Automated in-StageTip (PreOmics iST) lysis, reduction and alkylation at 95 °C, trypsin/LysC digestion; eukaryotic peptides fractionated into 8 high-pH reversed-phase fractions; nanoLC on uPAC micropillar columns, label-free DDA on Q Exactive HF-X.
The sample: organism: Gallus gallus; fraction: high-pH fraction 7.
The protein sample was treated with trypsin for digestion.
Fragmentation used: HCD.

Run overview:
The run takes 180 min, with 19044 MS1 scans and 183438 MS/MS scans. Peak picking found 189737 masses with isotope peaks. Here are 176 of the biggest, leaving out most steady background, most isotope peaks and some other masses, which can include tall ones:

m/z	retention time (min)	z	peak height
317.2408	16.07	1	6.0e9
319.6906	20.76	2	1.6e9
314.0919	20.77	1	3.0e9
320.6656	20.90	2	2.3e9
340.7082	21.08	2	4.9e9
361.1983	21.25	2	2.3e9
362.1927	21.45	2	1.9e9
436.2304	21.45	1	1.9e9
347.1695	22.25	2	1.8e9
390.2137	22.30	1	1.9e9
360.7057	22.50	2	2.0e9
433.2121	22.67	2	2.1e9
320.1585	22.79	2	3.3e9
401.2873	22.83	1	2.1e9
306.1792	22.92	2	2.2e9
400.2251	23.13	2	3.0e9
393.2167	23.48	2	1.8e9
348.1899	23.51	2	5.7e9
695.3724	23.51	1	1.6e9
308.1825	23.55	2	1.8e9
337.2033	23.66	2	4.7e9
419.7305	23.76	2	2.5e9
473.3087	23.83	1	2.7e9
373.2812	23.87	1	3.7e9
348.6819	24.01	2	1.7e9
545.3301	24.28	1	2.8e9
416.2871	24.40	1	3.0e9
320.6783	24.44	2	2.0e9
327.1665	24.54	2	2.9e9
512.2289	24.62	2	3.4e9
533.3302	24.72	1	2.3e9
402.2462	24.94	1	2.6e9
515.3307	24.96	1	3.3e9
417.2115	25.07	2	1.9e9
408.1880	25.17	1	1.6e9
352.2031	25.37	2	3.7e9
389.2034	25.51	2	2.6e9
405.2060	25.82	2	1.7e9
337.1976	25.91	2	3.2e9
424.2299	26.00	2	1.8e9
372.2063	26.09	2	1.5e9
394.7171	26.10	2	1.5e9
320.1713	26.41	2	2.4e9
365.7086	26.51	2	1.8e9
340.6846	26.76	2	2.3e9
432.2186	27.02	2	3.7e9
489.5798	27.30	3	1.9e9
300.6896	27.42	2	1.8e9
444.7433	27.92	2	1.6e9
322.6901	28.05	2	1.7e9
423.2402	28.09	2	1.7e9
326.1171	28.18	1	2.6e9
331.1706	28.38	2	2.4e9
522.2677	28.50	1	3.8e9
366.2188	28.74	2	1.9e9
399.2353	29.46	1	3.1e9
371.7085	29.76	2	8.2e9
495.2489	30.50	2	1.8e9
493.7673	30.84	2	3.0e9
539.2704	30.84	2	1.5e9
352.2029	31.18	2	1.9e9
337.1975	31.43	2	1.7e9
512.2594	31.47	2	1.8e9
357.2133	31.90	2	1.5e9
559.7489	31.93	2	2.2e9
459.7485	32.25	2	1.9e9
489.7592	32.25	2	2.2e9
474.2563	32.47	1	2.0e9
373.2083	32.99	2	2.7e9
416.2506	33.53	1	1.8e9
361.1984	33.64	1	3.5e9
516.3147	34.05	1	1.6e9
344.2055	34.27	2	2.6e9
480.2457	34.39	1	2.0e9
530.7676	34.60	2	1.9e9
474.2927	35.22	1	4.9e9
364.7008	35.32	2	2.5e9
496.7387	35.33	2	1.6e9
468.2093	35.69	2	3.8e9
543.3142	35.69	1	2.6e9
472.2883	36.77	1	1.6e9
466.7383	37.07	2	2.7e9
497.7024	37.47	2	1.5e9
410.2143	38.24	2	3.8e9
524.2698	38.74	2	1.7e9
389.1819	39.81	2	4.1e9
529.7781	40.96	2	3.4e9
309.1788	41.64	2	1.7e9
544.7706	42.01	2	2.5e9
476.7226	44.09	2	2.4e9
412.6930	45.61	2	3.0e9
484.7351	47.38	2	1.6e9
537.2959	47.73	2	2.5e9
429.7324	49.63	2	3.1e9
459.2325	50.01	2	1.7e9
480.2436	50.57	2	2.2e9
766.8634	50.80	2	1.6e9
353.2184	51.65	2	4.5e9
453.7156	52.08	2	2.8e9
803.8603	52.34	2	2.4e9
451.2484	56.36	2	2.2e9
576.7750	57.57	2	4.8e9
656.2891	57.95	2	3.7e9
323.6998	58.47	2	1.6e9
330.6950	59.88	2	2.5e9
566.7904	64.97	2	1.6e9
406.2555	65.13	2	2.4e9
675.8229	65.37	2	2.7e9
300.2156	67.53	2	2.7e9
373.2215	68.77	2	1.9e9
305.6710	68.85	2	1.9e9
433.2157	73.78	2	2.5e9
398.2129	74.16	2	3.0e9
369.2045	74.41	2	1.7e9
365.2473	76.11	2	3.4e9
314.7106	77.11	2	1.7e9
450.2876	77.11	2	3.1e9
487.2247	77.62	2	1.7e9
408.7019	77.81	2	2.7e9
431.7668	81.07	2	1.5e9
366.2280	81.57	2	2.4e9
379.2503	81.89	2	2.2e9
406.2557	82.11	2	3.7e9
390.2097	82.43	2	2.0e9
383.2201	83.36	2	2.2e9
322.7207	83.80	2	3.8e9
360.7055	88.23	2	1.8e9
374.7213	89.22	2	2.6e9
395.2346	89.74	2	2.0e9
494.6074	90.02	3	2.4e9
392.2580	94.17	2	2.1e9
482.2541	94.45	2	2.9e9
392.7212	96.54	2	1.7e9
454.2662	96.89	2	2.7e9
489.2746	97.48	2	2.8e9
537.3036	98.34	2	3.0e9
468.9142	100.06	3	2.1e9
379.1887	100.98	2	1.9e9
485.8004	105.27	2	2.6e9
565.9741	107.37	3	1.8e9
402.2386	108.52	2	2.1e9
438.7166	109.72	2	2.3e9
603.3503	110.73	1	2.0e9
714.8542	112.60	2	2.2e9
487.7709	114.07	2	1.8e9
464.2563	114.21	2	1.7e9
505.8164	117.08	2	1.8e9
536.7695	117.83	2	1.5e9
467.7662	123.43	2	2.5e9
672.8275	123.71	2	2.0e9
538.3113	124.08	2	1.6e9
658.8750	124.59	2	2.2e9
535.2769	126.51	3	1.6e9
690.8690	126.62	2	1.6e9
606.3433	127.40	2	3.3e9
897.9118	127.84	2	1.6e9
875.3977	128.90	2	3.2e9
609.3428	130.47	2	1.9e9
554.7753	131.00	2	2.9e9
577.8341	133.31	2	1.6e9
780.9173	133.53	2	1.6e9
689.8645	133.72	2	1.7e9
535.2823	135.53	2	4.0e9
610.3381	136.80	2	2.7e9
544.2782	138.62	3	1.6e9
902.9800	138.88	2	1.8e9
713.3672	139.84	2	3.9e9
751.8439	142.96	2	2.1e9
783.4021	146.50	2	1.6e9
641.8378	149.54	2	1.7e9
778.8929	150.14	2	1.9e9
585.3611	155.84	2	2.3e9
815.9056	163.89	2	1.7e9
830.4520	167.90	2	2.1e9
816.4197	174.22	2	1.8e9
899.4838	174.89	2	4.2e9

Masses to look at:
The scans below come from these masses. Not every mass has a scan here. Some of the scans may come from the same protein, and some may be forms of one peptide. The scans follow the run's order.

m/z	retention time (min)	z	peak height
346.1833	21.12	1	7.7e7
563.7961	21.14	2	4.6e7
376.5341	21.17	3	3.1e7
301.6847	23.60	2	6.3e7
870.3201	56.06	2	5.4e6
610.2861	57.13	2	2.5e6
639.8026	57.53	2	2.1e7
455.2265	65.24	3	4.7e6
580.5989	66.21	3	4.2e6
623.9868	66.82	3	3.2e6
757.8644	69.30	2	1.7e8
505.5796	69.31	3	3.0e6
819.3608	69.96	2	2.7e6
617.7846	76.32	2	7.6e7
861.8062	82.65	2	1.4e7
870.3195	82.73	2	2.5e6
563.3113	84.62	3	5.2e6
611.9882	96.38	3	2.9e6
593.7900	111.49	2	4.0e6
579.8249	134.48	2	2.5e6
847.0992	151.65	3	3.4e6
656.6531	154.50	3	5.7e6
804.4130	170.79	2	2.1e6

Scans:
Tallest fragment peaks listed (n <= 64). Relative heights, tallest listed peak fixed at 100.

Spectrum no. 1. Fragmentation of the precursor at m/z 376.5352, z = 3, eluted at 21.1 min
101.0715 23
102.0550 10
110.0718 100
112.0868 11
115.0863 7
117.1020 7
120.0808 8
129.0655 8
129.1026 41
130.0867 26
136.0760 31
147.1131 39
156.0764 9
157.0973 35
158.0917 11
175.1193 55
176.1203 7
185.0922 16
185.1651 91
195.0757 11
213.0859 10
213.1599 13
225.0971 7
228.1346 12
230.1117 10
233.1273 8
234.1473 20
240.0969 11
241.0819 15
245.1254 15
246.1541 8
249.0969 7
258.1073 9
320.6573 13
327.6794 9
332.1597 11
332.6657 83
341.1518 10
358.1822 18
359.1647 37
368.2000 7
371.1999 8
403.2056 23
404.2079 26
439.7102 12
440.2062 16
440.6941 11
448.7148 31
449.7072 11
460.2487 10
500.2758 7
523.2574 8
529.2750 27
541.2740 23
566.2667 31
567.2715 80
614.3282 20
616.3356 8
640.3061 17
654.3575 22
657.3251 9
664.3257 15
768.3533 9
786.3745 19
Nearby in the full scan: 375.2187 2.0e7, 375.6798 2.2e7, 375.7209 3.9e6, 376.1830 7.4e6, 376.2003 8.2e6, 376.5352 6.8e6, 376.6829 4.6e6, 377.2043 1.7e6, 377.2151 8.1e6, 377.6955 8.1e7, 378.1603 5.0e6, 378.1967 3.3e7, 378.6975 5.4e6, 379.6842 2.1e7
Proposed peptide: LVQEQGTHSK isolated at M+1
ID confidence: very high
Marked peaks:
m/z 110.0718: H immonium
m/z 185.1651: a2
m/z 129.1026: y1-18
m/z 147.1131: y1
m/z 448.7148: y8-18^2+
m/z 529.2750: y5
m/z 130.0867: y1-17
m/z 101.0715: Q immonium
m/z 234.1473: y2
m/z 786.3745: y7
m/z 640.3061: y6-17
m/z 320.6573: y6-17^2+
m/z 213.1599: b2
m/z 102.0550: E immonium
m/z 657.3251: y6
m/z 768.3533: y7-18
m/z 371.1999: y3

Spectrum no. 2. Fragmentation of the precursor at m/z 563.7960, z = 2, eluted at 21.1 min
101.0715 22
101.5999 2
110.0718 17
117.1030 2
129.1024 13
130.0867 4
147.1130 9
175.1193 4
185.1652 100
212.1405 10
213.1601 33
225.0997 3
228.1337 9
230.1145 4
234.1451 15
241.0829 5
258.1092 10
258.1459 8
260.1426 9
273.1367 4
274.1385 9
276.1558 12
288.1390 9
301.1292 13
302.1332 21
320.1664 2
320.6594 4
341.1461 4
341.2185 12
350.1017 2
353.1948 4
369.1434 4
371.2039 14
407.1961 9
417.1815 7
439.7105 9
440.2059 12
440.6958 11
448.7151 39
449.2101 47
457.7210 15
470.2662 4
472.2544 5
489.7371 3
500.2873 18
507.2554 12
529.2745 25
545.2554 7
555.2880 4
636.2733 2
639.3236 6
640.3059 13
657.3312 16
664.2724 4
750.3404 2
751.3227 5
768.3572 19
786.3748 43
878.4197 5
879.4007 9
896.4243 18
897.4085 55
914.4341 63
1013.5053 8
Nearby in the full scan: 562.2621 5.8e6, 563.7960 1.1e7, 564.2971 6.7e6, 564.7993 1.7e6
Proposed peptide: LVQEQGTHSK
ID confidence: very high
Marked peaks:
m/z 185.1652: a2
m/z 914.4341: y8
m/z 897.4085: y8-17
m/z 449.2101: y8-17^2+
m/z 786.3748: y7
m/z 448.7151: y8-18^2+
m/z 213.1601: b2
m/z 529.2745: y5
m/z 101.0715: Q immonium
m/z 768.3572: y7-18
m/z 896.4243: y8-18
m/z 110.0718: H immonium
m/z 657.3312: y6
m/z 457.7210: y8^2+
m/z 234.1451: y2
m/z 371.2039: y3
m/z 640.3059: y6-17
m/z 129.1024: y1-18
m/z 341.2185: b3
m/z 507.2554: y9^2+
m/z 258.1092: int. QE
m/z 147.1130: y1
m/z 228.1337: int. VQ
m/z 1013.5053: y9
m/z 639.3236: y6-18
m/z 472.2544: y4
m/z 230.1145: int. QE-28
m/z 353.1948: y3-18
m/z 130.0867: y1-17
m/z 320.6594: y6-17^2+
m/z 470.2662: b4
m/z 555.2880: parent-17^2+
m/z 225.0997: int. HS
m/z 320.1664: y6-18^2+

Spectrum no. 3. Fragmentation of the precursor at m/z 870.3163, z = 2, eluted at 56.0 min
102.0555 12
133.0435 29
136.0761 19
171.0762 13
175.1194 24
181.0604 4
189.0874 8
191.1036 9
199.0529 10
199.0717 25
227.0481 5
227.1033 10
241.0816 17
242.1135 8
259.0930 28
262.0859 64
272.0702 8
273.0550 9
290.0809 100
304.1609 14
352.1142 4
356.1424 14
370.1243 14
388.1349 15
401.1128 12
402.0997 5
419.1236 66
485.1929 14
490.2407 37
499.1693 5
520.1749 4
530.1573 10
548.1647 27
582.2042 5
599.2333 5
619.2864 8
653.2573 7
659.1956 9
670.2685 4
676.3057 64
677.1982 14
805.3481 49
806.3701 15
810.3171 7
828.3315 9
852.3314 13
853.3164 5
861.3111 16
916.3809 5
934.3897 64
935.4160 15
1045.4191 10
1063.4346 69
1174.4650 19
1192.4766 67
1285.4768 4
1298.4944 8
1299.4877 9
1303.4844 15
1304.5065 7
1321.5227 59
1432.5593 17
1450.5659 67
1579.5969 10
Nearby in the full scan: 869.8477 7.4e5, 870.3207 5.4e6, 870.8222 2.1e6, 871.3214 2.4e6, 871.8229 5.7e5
Proposed peptide: C(cam)EEEEEEEGEWER
ID confidence: very high
Marked peaks:
m/z 290.0809: b2
m/z 1063.4346: y8
m/z 1450.5659: y11
m/z 1192.4766: y9
m/z 419.1236: b3
m/z 676.3057: y5
m/z 934.3897: y7
m/z 262.0859: a2
m/z 1321.5227: y10
m/z 805.3481: y6
m/z 490.2407: y3
m/z 133.0435: a1
m/z 259.0930: int. EE
m/z 548.1647: b4
m/z 175.1194: y1
m/z 1174.4650: y9-18
m/z 1432.5593: y11-18
m/z 241.0816: int. EE-18
m/z 861.3111: parent-18^2+
m/z 388.1349: int. EEE
m/z 304.1609: y2
m/z 370.1243: int. EEE-18
m/z 401.1128: b3-18
m/z 102.0555: E immonium
m/z 530.1573: b4-18
m/z 1579.5969: y12
m/z 1045.4191: y8-18
m/z 659.1956: b5-18
m/z 272.0702: b2-18
m/z 619.2864: y4
m/z 916.3809: y7-18
m/z 520.1749: a4

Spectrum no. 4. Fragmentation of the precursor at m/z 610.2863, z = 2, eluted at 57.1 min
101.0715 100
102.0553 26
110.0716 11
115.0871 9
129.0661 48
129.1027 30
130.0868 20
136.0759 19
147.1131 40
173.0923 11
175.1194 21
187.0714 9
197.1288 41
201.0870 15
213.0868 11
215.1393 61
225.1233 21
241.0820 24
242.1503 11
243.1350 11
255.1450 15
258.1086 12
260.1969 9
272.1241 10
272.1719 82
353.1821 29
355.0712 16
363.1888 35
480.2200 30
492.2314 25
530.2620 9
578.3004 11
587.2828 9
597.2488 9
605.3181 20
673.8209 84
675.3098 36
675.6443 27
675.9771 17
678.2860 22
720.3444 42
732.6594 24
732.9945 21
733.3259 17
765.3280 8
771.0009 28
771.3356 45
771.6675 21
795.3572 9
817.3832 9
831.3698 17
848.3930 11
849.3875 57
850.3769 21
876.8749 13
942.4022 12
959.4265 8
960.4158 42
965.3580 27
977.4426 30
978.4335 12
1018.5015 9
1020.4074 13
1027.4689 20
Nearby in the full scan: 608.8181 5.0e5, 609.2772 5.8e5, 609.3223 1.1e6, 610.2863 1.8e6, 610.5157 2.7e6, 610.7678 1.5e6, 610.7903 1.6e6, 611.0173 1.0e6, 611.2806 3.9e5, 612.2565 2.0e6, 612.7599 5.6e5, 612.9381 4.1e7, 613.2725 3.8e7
Proposed peptide: ELQEDLESEK
ID confidence: very high
Marked peaks:
m/z 101.0715: Q immonium
m/z 215.1393: a2
m/z 849.3875: y7
m/z 720.3444: y6
m/z 960.4158: y8-17
m/z 147.1131: y1
m/z 363.1888: y3
m/z 129.1027: y1-18
m/z 480.2200: y8-18^2+
m/z 977.4426: y8
m/z 353.1821: b3-18
m/z 102.0553: a1
m/z 492.2314: y4
m/z 225.1233: b2-18
m/z 130.0868: y1-17
m/z 605.3181: y5
m/z 831.3698: y7-18
m/z 243.1350: b2
m/z 597.2488: b5-18
m/z 959.4265: y8-18

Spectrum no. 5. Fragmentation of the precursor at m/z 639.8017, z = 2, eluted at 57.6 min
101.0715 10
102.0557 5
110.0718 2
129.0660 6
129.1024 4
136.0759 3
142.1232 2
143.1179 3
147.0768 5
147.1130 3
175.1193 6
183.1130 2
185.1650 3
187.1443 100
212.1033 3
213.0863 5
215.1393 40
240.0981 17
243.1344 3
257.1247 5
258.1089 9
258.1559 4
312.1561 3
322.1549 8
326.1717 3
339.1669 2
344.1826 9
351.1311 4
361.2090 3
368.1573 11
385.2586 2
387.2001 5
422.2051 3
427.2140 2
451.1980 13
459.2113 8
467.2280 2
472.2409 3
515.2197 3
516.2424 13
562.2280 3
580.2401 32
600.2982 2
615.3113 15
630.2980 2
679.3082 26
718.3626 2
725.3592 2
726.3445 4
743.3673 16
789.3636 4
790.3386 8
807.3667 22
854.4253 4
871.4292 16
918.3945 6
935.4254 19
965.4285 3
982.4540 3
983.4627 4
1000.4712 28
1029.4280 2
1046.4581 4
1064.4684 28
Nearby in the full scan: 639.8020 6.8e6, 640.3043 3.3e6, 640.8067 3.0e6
Proposed peptide: TLEQQVEEM(ox)R
ID confidence: very high
Marked peaks:
m/z 187.1443: a2
m/z 215.1393: b2
m/z 580.2401: y4
m/z 1064.4684: y8
m/z 1000.4712: y8-64
m/z 679.3082: y5
m/z 807.3667: y6
m/z 935.4254: y7
m/z 240.0981: int. EQ-18
m/z 743.3673: y6-64
m/z 871.4292: y7-64
m/z 615.3113: y5-64
m/z 451.1980: y3
m/z 516.2424: y4-64
m/z 101.0715: Q immonium
m/z 258.1089: int. EQ
m/z 344.1826: b3
m/z 322.1549: y2
m/z 790.3386: y6-17
m/z 459.2113: y7-18^2+
m/z 175.1193: y1
m/z 918.3945: y7-17
m/z 102.0557: E immonium
m/z 257.1247: int. QQ
m/z 387.2001: y3-64
m/z 1046.4581: y8-18
m/z 789.3636: y6-18
m/z 258.1559: y2-64
m/z 562.2280: y4-18
m/z 326.1717: b3-18
m/z 472.2409: b4
m/z 243.1344: int. LE
m/z 600.2982: b5

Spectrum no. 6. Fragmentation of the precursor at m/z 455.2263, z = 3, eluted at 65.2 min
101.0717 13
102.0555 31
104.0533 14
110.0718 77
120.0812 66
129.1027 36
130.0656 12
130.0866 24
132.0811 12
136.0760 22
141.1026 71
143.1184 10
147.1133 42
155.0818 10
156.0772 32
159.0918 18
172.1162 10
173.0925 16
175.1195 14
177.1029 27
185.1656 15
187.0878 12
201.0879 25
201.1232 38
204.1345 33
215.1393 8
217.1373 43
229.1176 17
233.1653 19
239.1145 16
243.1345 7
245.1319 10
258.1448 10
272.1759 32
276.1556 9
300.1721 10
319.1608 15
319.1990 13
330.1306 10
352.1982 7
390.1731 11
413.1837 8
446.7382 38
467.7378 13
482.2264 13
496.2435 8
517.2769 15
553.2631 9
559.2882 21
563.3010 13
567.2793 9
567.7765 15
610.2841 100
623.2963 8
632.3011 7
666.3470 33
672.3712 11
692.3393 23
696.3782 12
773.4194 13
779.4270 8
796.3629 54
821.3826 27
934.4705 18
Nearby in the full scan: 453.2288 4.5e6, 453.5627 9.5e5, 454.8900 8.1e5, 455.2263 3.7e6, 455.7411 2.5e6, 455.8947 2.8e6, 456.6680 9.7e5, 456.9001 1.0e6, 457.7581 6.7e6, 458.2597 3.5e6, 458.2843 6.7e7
Proposed peptide: VEAELEEMERK isolated at M+1
ID confidence: high
Marked peaks:
m/z 147.1133: y1
m/z 201.1232: a2
m/z 129.1027: y1-18
m/z 102.0555: E immonium
m/z 821.3826: y6
m/z 130.0866: y1-17
m/z 692.3393: y5
m/z 934.4705: y7
m/z 229.1176: b2
m/z 567.7765: y9^2+
m/z 104.0533: M immonium
m/z 467.7378: y7^2+
m/z 563.3010: y4
m/z 623.2963: y10-18^2+
m/z 632.3011: y10^2+

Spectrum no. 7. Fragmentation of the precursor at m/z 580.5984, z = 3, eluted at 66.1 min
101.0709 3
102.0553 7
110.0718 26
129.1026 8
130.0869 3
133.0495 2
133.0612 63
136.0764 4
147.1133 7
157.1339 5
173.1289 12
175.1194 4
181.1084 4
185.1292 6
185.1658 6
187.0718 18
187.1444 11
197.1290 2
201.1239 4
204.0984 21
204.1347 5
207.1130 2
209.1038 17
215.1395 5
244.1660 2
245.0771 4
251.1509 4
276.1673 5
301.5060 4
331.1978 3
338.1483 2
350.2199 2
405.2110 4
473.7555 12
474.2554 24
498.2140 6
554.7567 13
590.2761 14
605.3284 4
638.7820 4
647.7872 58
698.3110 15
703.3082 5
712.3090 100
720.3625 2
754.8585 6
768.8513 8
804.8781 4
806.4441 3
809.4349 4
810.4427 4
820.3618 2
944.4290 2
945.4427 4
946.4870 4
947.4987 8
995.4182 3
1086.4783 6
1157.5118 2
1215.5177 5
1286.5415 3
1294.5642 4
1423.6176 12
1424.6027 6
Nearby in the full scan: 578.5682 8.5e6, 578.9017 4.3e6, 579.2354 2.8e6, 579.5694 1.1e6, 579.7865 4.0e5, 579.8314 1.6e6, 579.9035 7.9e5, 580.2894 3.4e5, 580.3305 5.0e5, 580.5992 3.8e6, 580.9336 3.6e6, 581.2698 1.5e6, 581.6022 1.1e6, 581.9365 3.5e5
Proposed peptide: HAEQERDELADEIAN
ID confidence: very high
Marked peaks:
m/z 712.3090: b12^2+
m/z 133.0612: y1
m/z 647.7872: b11^2+
m/z 110.0718: H immonium
m/z 204.0984: y2
m/z 187.0718: y2-17
m/z 209.1038: b2
m/z 590.2761: b10^2+
m/z 554.7567: b9^2+
m/z 1423.6176: b12
m/z 768.8513: b13^2+
m/z 102.0553: E immonium
m/z 498.2140: b8^2+
m/z 185.1292: int. LA
m/z 157.1339: int. LA-28
m/z 703.3082: b12-18^2+
m/z 181.1084: a2
m/z 1294.5642: b11
m/z 638.7820: b11-18^2+
m/z 245.0771: int. DE
m/z 995.4182: b8
m/z 101.0709: Q immonium
m/z 338.1483: b3

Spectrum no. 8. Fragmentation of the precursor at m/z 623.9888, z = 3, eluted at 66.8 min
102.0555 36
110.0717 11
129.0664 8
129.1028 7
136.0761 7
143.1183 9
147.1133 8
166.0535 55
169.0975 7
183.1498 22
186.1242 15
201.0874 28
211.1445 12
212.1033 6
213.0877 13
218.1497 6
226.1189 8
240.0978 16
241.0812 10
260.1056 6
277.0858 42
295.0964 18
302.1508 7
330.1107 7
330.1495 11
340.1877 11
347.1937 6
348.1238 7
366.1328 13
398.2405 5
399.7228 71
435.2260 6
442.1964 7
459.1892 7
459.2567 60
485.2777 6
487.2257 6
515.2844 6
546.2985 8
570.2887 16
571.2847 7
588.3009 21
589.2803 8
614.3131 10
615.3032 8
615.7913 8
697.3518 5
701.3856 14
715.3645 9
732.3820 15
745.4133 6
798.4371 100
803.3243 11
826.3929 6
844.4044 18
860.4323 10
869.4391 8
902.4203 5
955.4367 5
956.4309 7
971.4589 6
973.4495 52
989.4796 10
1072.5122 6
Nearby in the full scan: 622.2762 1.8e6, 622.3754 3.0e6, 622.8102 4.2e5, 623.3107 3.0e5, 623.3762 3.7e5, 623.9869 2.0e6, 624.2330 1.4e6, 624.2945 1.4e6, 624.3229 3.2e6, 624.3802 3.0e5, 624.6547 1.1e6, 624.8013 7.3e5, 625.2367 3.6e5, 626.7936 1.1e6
Proposed peptide: AVK(cam)EETEEVPIEPQSK
ID confidence: moderate
Other possibilities: AVKE(cam)ETEEVPIEPQSK - very low; (cam)-AVKEETEEVPIEPQSK - very low
Too few site-determining ions to place the modification firmly.
Marked peaks (first sequence):
m/z 798.4371: y7
m/z 399.7228: y7^2+
m/z 459.2567: y4
m/z 973.4495: b8
m/z 102.0555: E immonium
m/z 183.1498: int. PI-28
m/z 588.3009: y5
m/z 844.4044: b7
m/z 570.2887: y5-18
m/z 701.3856: y6
m/z 211.1445: int. PI
m/z 340.1877: int. PIE
m/z 614.3131: b5
m/z 143.1183: a2
m/z 715.3645: b6
m/z 226.1189: int. PQ
m/z 147.1133: y1
m/z 129.1028: y1-18
m/z 956.4309: b8-17
m/z 442.1964: int. EPQS
m/z 1072.5122: b9
m/z 485.2777: b4
m/z 487.2257: b8^2+
m/z 826.3929: b7-18
m/z 697.3518: b6-18
m/z 955.4367: b8-18

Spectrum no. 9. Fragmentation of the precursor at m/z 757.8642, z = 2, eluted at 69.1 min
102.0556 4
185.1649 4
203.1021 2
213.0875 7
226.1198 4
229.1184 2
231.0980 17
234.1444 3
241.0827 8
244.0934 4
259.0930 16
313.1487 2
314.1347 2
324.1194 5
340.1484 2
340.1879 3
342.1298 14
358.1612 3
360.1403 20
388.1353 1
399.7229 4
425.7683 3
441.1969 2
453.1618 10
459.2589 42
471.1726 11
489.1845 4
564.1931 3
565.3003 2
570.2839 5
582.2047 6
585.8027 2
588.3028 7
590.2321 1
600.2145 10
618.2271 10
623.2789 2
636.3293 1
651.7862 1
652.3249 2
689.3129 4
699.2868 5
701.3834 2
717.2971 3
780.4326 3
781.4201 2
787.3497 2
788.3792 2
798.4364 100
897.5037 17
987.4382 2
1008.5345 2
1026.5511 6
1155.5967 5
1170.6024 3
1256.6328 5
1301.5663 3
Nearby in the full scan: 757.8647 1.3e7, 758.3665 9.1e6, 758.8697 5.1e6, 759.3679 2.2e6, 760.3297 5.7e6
Proposed peptide: EETEEVPIEPQSK
ID confidence: very high
Marked peaks:
m/z 798.4364: y7
m/z 459.2589: y4
m/z 360.1403: b3
m/z 231.0980: a2
m/z 897.5037: y8
m/z 259.0930: b2
m/z 342.1298: b3-18
m/z 471.1726: b4-18
m/z 600.2145: b5-18
m/z 618.2271: b5
m/z 241.0827: b2-18
m/z 588.3028: y5
m/z 1026.5511: y9
m/z 1155.5967: y10
m/z 1256.6328: y11
m/z 570.2839: y5-18
m/z 699.2868: b6-18
m/z 399.7229: y7^2+
m/z 489.1845: b4
m/z 102.0556: a1
m/z 226.1198: int. PQ
m/z 780.4326: y7-18
m/z 717.2971: b6
m/z 358.1612: int. EEV
m/z 340.1879: int. PIE
m/z 234.1444: y2
m/z 565.3003: int. PIEPQ
m/z 229.1184: int. EV
m/z 1008.5345: y9-18
m/z 313.1487: int. PQS
m/z 701.3834: y6
m/z 340.1484: int. EEV-18
m/z 781.4201: y7-17
m/z 590.2321: a5

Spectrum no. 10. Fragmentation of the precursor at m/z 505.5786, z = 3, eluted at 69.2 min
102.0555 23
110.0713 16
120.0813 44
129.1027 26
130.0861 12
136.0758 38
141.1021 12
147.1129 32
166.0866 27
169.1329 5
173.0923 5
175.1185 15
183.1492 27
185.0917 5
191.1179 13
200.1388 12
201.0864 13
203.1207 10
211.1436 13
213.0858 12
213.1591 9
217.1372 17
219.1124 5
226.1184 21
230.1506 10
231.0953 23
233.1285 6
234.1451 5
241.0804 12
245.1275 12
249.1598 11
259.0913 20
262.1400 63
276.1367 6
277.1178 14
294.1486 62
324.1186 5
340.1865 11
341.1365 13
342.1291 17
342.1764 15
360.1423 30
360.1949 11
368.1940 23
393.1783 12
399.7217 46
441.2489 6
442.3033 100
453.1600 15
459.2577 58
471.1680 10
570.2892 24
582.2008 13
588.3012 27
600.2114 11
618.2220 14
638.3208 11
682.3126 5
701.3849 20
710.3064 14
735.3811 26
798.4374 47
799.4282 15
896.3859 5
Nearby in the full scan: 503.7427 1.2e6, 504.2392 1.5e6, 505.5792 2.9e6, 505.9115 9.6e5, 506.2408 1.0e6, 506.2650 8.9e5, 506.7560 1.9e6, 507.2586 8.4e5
Same neutral mass as scan 9, in a different charge state and at about the same time. Shared peaks include scan 9's b3, b5, y2, y4, y5, y6, y7 and y7^2+.
Proposed peptide: EETEEVPIEPQSK
ID confidence: very high
Marked peaks:
m/z 459.2577: y4
m/z 798.4374: y7
m/z 399.7217: y7^2+
m/z 147.1129: y1
m/z 360.1423: b3
m/z 588.3012: y5
m/z 129.1027: y1-18
m/z 570.2892: y5-18
m/z 231.0953: a2
m/z 102.0555: a1
m/z 701.3849: y6
m/z 259.0913: b2
m/z 342.1291: b3-18
m/z 618.2220: b5
m/z 130.0861: y1-17
m/z 241.0804: b2-18
m/z 600.2114: b5-18
m/z 340.1865: int. PIE
m/z 471.1680: b4-18
m/z 441.2489: y4-18
m/z 173.0923: y3-17^2+
m/z 234.1451: y2

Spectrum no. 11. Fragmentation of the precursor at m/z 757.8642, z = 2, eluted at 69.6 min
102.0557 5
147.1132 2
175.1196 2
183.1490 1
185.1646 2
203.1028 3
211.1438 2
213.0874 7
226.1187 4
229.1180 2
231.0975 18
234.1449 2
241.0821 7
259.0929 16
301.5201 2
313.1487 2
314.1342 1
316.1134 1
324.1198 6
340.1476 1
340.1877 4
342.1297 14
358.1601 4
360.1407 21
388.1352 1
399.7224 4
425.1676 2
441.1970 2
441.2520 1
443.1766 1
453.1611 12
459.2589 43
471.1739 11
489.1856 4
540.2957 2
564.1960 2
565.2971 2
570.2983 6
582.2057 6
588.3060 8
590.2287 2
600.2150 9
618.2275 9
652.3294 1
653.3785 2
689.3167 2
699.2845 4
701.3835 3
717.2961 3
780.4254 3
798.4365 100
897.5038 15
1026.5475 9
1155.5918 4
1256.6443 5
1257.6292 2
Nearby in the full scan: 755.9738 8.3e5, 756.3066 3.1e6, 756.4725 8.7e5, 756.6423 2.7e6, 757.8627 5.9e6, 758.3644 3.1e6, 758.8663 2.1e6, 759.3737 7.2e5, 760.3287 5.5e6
Same precursor as scan 9. The peaks in common include that scan's y5, y6, y7, y7^2+, y8, y9, y10 and y11.
Proposed peptide: EETEEVPIEPQSK
ID confidence: very high
Marked peaks:
m/z 798.4365: y7
m/z 459.2589: y4
m/z 360.1407: b3
m/z 231.0975: a2
m/z 259.0929: b2
m/z 897.5038: y8
m/z 342.1297: b3-18
m/z 471.1739: b4-18
m/z 1026.5475: y9
m/z 600.2150: b5-18
m/z 618.2275: b5
m/z 588.3060: y5
m/z 241.0821: b2-18
m/z 1256.6443: y11
m/z 102.0557: a1
m/z 1155.5918: y10
m/z 489.1856: b4
m/z 699.2845: b6-18
m/z 226.1187: int. PQ
m/z 399.7224: y7^2+
m/z 340.1877: int. PIE
m/z 358.1601: int. EEV
m/z 717.2961: b6
m/z 780.4254: y7-18
m/z 701.3835: y6
m/z 313.1487: int. PQS
m/z 590.2287: a5
m/z 565.2971: int. PIEPQ
m/z 229.1180: int. EV
m/z 234.1449: y2
m/z 211.1438: int. PI
m/z 147.1132: y1
m/z 652.3294: int. PIEPQS
m/z 183.1490: int. PI-28

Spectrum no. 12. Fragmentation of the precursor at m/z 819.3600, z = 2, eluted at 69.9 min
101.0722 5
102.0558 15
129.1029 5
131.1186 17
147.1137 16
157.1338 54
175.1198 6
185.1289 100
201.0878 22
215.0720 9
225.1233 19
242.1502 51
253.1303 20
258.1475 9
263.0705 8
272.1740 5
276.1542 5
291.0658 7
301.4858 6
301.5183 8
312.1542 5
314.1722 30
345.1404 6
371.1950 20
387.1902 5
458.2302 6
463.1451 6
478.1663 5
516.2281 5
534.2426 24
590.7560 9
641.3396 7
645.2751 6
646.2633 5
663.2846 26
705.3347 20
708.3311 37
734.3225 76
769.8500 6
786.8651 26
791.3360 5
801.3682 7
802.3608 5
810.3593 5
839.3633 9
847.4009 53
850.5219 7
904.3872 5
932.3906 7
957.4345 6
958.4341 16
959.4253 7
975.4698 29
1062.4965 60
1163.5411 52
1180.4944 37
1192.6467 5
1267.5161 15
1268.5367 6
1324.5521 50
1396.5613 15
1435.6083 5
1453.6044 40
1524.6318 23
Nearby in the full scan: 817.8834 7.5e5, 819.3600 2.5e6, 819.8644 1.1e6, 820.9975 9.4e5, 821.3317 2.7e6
Proposed peptide: no peptide assigned

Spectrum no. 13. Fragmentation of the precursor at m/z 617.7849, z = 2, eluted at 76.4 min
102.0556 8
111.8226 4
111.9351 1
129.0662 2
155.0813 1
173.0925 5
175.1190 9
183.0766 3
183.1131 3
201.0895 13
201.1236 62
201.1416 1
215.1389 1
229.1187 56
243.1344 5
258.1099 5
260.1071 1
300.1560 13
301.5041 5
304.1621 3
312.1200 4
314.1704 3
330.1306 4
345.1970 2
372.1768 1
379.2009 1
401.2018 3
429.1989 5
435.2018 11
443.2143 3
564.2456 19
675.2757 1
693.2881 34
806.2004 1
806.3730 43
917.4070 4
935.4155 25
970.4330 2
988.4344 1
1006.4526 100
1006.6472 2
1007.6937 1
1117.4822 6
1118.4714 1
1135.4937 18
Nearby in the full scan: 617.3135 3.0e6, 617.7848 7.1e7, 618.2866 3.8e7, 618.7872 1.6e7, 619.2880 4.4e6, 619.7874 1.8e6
Proposed peptide: VEAELEEMER
ID confidence: very high
Marked peaks:
m/z 1006.4526: y8
m/z 201.1236: a2
m/z 229.1187: b2
m/z 806.3730: y6
m/z 693.2881: y5
m/z 935.4155: y7
m/z 564.2456: y4
m/z 1135.4937: y9
m/z 201.0895: int. EA
m/z 300.1560: b3
m/z 435.2018: y3
m/z 175.1190: y1
m/z 102.0556: E immonium
m/z 1117.4822: y9-18
m/z 173.0925: int. EA-28
m/z 243.1344: int. EL
m/z 429.1989: b4
m/z 330.1306: int. EAE
m/z 917.4070: y7-18
m/z 312.1200: int. EAE-18
m/z 443.2143: int. EAEL
m/z 304.1621: y2
m/z 401.2018: a4
m/z 314.1704: int. AEL
m/z 183.0766: int. EA-18
m/z 675.2757: y5-18
m/z 372.1768: int. ELE
m/z 988.4344: y8-18
m/z 215.1389: int. EL-28
m/z 1118.4714: y9-17

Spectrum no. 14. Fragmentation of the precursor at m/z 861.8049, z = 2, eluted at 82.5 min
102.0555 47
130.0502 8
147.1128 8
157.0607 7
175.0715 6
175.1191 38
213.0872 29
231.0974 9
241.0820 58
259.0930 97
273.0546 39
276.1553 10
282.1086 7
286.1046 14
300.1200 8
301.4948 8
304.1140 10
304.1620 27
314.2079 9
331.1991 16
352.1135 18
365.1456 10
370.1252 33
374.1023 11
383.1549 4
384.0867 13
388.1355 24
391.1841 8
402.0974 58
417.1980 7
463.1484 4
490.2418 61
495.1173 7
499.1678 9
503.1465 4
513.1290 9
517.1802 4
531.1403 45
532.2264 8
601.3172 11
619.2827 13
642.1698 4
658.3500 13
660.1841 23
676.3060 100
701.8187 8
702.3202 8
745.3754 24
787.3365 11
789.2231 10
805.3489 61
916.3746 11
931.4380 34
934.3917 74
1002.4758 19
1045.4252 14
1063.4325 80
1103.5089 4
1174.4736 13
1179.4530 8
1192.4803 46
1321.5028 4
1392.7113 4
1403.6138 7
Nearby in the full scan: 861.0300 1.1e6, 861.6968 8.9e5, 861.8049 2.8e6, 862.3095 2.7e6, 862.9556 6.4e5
Against scan 3, this peptide measures about 17.02 Da lighter. Shared peaks include scan 3's y2, y3, y4, y5, y6, y7, y8 and y9. Moved by the same mass: that scan's b2 to 273.0546, b3 to 402.0974, b4 to 531.1403.
Proposed peptide: C(pyrocam)EEEEEEEGEWER
ID confidence: moderate
Marked peaks:
m/z 676.3060: y5
m/z 259.0930: int. EE
m/z 1063.4325: y8
m/z 934.3917: y7
m/z 490.2418: y3
m/z 805.3489: y6
m/z 241.0820: int. EE-18
m/z 402.0974: b3
m/z 102.0555: E immonium
m/z 1192.4803: y9
m/z 531.1403: b4
m/z 273.0546: b2
m/z 175.1191: y1
m/z 370.1252: int. EEE-18
m/z 304.1620: y2
m/z 388.1355: int. EEE
m/z 660.1841: b5
m/z 1045.4252: y8-18
m/z 619.2827: y4
m/z 1174.4736: y9-18
m/z 384.0867: b3-18
m/z 916.3746: y7-18
m/z 787.3365: y6-18
m/z 374.1023: a3
m/z 789.2231: b6
m/z 231.0974: int. EE-28
m/z 513.1290: b4-18
m/z 532.2264: y8^2+
m/z 642.1698: b5-18
m/z 503.1465: a4
m/z 517.1802: int. EEEE

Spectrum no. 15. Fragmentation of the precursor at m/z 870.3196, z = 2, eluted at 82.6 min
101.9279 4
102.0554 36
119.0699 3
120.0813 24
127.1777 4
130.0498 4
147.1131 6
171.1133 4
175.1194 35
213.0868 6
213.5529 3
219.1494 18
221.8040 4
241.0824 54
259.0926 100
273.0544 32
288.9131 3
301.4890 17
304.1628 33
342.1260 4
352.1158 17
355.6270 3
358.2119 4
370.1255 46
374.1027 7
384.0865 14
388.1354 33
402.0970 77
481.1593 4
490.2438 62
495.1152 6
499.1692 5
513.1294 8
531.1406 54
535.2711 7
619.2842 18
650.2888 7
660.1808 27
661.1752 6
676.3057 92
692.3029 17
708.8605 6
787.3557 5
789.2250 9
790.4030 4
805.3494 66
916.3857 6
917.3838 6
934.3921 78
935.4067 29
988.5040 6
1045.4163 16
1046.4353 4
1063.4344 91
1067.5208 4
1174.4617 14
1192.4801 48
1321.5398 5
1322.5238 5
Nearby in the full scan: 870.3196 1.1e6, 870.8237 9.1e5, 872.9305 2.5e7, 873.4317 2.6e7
Same precursor as scan 3, but 27 min later. Recurring here: scan 3's y2, y3, y4, y5, y6, y7, y8 and y9.
Proposed peptide: C(cam)EEEEEEEGEWER
ID confidence: very high
Marked peaks:
m/z 259.0926: int. EE
m/z 676.3057: y5
m/z 1063.4344: y8
m/z 934.3921: y7
m/z 805.3494: y6
m/z 490.2438: y3
m/z 241.0824: int. EE-18
m/z 1192.4801: y9
m/z 370.1255: int. EEE-18
m/z 102.0554: E immonium
m/z 175.1194: y1
m/z 388.1354: int. EEE
m/z 304.1628: y2
m/z 619.2842: y4
m/z 1045.4163: y8-18
m/z 1174.4617: y9-18
m/z 917.3838: y7-18 isotope
m/z 916.3857: y7-18

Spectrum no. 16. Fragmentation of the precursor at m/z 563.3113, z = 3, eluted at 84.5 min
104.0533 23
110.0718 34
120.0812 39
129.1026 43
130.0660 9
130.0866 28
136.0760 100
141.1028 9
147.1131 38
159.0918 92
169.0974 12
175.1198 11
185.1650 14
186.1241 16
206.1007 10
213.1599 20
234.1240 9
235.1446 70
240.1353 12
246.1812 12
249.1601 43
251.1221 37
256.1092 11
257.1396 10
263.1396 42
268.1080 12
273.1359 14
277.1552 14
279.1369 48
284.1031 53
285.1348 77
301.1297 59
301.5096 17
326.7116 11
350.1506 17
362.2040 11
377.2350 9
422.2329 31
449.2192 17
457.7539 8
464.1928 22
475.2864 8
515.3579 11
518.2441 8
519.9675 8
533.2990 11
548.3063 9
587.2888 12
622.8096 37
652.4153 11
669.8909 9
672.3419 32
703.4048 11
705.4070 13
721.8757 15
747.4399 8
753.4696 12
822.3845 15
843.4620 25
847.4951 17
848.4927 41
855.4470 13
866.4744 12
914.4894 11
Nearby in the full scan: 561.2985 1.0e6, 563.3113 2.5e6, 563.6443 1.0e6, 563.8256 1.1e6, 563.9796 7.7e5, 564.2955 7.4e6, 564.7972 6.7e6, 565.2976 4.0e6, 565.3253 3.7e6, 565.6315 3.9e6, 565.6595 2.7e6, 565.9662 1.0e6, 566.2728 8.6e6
Proposed peptide: MFAK(cam)GTEITHAVVVK
ID confidence: moderate
Other possibilities: MFAKGTE(cam)ITHAVVVK - very low
Too few site-determining ions to place the modification firmly.
Marked peaks (first sequence):
m/z 129.1026: y1-18
m/z 120.0812: F immonium
m/z 147.1131: y1
m/z 622.8096: b11^2+
m/z 251.1221: a2
m/z 110.0718: H immonium
m/z 672.3419: b12^2+
m/z 130.0866: y1-17
m/z 104.0533: M immonium
m/z 350.1506: b3
m/z 822.3845: b7
m/z 721.8757: b13^2+
m/z 705.4070: y13^2+
m/z 246.1812: y2
m/z 587.2888: b10^2+
m/z 753.4696: y7
m/z 515.3579: y5
m/z 652.4153: y6
m/z 326.7116: y6^2+
m/z 377.2350: y7^2+
m/z 669.8909: y12^2+
m/z 518.2441: b4-17

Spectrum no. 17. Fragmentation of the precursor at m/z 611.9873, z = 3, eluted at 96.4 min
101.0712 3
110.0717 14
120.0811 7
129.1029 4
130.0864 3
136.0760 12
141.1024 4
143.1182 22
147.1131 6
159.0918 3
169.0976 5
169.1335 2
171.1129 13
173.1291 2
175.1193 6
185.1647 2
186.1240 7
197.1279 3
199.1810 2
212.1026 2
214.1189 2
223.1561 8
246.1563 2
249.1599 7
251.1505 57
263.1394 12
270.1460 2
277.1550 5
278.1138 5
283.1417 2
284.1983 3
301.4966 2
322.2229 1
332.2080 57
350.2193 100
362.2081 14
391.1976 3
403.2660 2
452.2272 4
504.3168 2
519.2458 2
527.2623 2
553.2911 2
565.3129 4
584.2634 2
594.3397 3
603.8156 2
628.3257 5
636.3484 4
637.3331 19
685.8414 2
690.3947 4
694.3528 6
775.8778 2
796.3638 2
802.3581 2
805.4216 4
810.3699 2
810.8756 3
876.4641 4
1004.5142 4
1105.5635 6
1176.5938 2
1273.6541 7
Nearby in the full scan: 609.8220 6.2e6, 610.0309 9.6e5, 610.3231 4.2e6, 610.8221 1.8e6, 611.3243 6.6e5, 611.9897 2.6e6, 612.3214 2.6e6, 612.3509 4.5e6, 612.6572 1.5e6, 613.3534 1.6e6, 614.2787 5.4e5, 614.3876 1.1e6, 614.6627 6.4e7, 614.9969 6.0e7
Proposed peptide: AVIYNPATQADWTAK(cam)K
ID confidence: moderate
Marked peaks:
m/z 143.1182: a2
m/z 637.3331: y11^2+
m/z 171.1129: b2
m/z 136.0760: Y immonium
m/z 1273.6541: y11
m/z 1105.5635: y9
m/z 694.3528: y12^2+
m/z 147.1131: y1
m/z 628.3257: y11-18^2+
m/z 876.4641: y7
m/z 690.3947: y5
m/z 805.4216: y6
m/z 129.1029: y1-18
m/z 1004.5142: y8
m/z 284.1983: b3
m/z 101.0712: Q immonium
m/z 159.0918: W immonium
m/z 391.1976: int. IYN
m/z 130.0864: y1-17
m/z 1176.5938: y10
m/z 775.8778: y13^2+
m/z 685.8414: y12-17^2+
m/z 504.3168: y4
m/z 270.1460: int. PAT
m/z 553.2911: y9^2+
m/z 403.2660: y3
m/z 283.1417: int. NPA

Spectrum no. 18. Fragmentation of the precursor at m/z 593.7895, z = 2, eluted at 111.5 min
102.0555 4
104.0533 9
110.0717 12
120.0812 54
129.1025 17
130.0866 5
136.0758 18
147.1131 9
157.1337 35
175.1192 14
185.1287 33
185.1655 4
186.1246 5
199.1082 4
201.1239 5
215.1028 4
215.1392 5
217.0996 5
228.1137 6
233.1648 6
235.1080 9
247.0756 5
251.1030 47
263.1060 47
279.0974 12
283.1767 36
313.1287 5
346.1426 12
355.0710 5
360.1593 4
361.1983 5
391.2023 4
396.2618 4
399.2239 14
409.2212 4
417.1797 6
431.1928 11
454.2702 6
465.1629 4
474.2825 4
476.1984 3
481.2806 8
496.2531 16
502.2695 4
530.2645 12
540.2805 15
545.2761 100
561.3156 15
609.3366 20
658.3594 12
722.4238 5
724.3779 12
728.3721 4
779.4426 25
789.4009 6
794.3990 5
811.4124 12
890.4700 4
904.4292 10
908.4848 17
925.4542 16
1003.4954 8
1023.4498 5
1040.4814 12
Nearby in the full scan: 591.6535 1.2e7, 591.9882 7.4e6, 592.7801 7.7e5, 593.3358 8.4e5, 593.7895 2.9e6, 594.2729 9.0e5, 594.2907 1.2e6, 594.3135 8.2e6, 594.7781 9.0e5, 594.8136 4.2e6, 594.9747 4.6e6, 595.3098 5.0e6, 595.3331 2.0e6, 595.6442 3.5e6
Proposed peptide: DYEGLISAYR
ID confidence: very high
Marked peaks:
m/z 251.1030: a2
m/z 779.4426: y7
m/z 609.3366: y5
m/z 136.0758: Y immonium
m/z 908.4848: y8
m/z 496.2531: y4
m/z 175.1192: y1
m/z 279.0974: b2
m/z 722.4238: y6
m/z 890.4700: y8-18
m/z 465.1629: b4
m/z 102.0555: E immonium
m/z 409.2212: y3

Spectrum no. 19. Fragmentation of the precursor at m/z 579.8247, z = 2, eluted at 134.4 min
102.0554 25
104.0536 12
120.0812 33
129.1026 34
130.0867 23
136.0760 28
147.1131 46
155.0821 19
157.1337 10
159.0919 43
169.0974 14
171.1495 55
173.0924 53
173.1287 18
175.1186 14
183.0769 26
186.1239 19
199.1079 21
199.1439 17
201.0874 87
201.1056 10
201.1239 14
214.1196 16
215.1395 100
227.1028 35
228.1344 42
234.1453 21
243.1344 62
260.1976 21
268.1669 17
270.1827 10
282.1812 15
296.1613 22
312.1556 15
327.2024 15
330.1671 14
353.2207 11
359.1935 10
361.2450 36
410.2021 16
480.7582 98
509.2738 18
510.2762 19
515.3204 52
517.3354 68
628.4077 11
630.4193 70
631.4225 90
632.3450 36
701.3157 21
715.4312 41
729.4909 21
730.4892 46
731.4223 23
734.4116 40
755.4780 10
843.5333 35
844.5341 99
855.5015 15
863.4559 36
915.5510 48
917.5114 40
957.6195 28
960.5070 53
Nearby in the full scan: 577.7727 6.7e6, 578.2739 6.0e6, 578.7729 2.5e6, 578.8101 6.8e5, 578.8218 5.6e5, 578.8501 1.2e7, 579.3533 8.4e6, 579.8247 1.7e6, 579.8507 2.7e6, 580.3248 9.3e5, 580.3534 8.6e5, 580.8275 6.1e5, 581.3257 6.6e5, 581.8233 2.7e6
Proposed peptide: VVPEMTEILK
ID confidence: low
Other possibilities: VVPEMTELLK - very low
The sequence fits with Ile and with Leu.
Marked peaks (first sequence):
m/z 480.7582: y8^2+
m/z 171.1495: a2
m/z 960.5070: y8
m/z 147.1131: y1
m/z 734.4116: y6
m/z 863.4559: y7
m/z 129.1026: y1-18
m/z 102.0554: E immonium
m/z 130.0867: y1-17
m/z 260.1976: y2
m/z 199.1439: b2
m/z 104.0536: M immonium
m/z 359.1935: y6-17^2+
Apparently also in the isolation window: EAINVIGVTLK (2+), giving b2 201.0874, y3 361.2450, y5 517.3354, y6 630.4193, y7 729.4909, y8 843.5333

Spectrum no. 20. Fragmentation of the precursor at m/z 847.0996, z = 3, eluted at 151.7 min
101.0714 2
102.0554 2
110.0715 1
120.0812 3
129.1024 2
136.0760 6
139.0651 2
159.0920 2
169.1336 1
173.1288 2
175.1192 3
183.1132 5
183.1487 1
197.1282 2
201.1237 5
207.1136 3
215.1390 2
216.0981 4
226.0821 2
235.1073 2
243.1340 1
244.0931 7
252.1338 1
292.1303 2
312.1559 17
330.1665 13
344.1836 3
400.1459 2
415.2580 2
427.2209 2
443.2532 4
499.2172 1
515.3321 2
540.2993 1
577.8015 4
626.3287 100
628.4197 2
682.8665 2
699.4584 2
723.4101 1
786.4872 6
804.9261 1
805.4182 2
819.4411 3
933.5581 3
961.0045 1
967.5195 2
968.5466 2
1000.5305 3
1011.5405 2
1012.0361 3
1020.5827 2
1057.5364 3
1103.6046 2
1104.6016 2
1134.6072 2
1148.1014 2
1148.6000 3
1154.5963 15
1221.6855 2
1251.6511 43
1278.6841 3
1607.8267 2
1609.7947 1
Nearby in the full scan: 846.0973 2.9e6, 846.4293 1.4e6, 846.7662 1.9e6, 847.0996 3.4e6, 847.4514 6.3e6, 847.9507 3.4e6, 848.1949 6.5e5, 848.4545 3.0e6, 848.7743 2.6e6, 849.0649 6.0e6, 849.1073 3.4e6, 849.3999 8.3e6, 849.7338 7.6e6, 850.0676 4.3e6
Proposed peptide: NESSVTDAKSELGSNSFSAINLLR
ID confidence: high
Marked peaks:
m/z 244.0931: b2
m/z 786.4872: y7
m/z 216.0981: a2
m/z 175.1192: y1
m/z 1012.0361: y19^2+
m/z 1148.6000: y22^2+
m/z 933.5581: y8
m/z 1278.6841: y12
m/z 120.0812: F immonium
m/z 1020.5827: y9
m/z 699.4584: y6
m/z 628.4197: y5
m/z 400.1459: b4-18
m/z 515.3321: y4
m/z 1607.8267: y15
m/z 226.0821: b2-18
m/z 102.0554: E immonium
m/z 499.2172: b5-18

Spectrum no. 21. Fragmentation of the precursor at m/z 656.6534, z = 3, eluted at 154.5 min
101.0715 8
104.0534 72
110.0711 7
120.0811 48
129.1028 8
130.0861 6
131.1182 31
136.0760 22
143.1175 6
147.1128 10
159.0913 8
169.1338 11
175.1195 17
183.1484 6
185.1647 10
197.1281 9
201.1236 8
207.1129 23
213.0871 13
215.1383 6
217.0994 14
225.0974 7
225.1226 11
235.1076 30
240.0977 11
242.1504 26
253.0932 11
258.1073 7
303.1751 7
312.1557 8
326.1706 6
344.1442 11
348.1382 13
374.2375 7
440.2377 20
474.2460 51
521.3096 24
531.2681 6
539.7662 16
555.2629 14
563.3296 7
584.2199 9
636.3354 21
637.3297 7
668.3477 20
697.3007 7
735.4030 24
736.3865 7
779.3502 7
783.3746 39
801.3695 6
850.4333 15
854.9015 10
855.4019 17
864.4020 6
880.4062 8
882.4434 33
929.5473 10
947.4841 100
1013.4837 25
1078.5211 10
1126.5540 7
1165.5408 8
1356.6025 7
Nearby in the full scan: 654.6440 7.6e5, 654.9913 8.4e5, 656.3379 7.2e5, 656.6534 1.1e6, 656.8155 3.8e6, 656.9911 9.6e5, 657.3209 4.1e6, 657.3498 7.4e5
Proposed peptide: LQQELDDLMVDLDHQR
ID confidence: very high
Marked peaks:
m/z 104.0534: M immonium
m/z 783.3746: y6
m/z 882.4434: y7
m/z 242.1504: b2
m/z 1013.4837: y8
m/z 440.2377: y3
m/z 668.3477: y5
m/z 175.1195: y1
m/z 855.4019: y14-17^2+
m/z 555.2629: y4
m/z 225.1226: b2-17
m/z 344.1442: int. LDD
m/z 854.9015: y14-18^2+
m/z 101.0715: Q immonium
m/z 303.1751: y2
m/z 1126.5540: y9
m/z 110.0711: H immonium

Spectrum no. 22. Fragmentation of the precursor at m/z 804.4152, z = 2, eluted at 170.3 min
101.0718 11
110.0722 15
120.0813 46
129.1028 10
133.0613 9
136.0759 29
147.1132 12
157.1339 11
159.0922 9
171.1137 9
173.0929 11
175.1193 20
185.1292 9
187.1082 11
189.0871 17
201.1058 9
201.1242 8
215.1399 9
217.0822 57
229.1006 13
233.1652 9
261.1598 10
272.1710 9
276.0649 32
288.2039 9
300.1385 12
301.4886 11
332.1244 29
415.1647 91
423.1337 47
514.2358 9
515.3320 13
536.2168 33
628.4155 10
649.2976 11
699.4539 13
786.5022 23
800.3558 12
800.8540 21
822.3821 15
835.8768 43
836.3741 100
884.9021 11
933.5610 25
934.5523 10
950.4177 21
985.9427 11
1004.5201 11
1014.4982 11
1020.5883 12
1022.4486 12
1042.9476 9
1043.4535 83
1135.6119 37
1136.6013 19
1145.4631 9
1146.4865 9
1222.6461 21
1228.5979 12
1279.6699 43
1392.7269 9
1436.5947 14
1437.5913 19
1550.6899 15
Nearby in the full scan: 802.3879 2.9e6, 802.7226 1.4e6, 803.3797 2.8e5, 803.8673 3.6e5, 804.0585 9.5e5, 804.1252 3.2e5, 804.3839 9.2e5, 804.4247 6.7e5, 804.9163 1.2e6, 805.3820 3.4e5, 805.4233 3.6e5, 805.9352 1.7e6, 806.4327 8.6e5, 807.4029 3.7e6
Against scan 20, the neutral mass is about 931.46 Da lighter. Shared peaks include that scan's y1, y4, y5, y6, y8 and y9.
Proposed peptide: SELGSNSFSAINLLR
ID confidence: high
Marked peaks:
m/z 217.0822: b2
m/z 120.0813: F immonium
m/z 933.5610: y8
m/z 175.1193: y1
m/z 189.0871: a2
m/z 515.3320: y4
m/z 699.4539: y6
m/z 1020.5883: y9
m/z 628.4155: y5
m/z 288.2039: y2

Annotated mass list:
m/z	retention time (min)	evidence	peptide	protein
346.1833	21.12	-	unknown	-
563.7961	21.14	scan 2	LVQEQGTHSK	MYH10
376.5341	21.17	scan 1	LVQEQGTHSK isolated at M+1	MYH10
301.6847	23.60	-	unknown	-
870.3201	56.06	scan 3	C(cam)EEEEEEEGEWER	Eukaryotic translation initiation factor 3 subunit C N-terminal domain-containing protein (A0A8V0X7S3)
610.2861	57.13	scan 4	ELQEDLESEK	MYH10
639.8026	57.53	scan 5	TLEQQVEEM(ox)R	MYH10
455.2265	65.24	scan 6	VEAELEEMERK isolated at M+1	MYH10
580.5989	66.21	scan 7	HAEQERDELADEIAN	MYH10
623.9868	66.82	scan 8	AVK(cam)EETEEVPIEPQSK (site uncertain)	SURF6
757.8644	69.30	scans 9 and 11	EETEEVPIEPQSK	SURF6
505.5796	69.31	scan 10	EETEEVPIEPQSK	SURF6
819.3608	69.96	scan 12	unknown	-
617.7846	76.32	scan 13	VEAELEEMER	MYH10
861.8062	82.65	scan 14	C(pyrocam)EEEEEEEGEWER (uncertain)	Eukaryotic translation initiation factor 3 subunit C N-terminal domain-containing protein (A0A8V0X7S3), if the peptide is right
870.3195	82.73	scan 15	C(cam)EEEEEEEGEWER	Eukaryotic translation initiation factor 3 subunit C N-terminal domain-containing protein (A0A8V0X7S3)
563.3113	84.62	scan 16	MFAK(cam)GTEITHAVVVK (uncertain)	Eukaryotic translation initiation factor 3 subunit C N-terminal domain-containing protein (A0A8V0X7S3), if the peptide is right
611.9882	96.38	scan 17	AVIYNPATQADWTAK(cam)K (uncertain)	MYH10, if the peptide is right
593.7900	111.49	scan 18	DYEGLISAYR	Eukaryotic translation initiation factor 3 subunit C N-terminal domain-containing protein (A0A8V0X7S3)
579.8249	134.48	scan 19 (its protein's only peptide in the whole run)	VVPEMTEILK (I or L uncertain)	ETFA (rests on one peptide)
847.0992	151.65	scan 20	NESSVTDAKSELGSNSFSAINLLR	SURF6
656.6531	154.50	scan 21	LQQELDDLMVDLDHQR	MYH10
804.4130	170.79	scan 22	SELGSNSFSAINLLR	SURF6

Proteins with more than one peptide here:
- Scans 1, 2, 4, 5, 6, 7, 13 and 21: 7 peptides of Myosin, heavy chain 10, non-muscle (MYH10, A0A8V1AJQ0). These scans cover residues 564-573, 903-913, 1154-1163, 1457-1472, 1568-1577 and 1737-1751 of its 2008 residues. Scan 17 may belong here too.
- Scans 3, 15 and 18: 2 peptides of Eukaryotic translation initiation factor 3 subunit C N-terminal domain-containing protein (A0A8V0X7S3). These scans cover residues 40-49 and 151-163 of its 681 residues. Scans 14 and 16 may belong here too.
- Scans 8, 9, 10, 11, 20 and 22: 4 peptides of Surfeit 6 (SURF6, A0A8V1AHT4). These scans cover residues 143-166 and 216-231 of its 401 residues.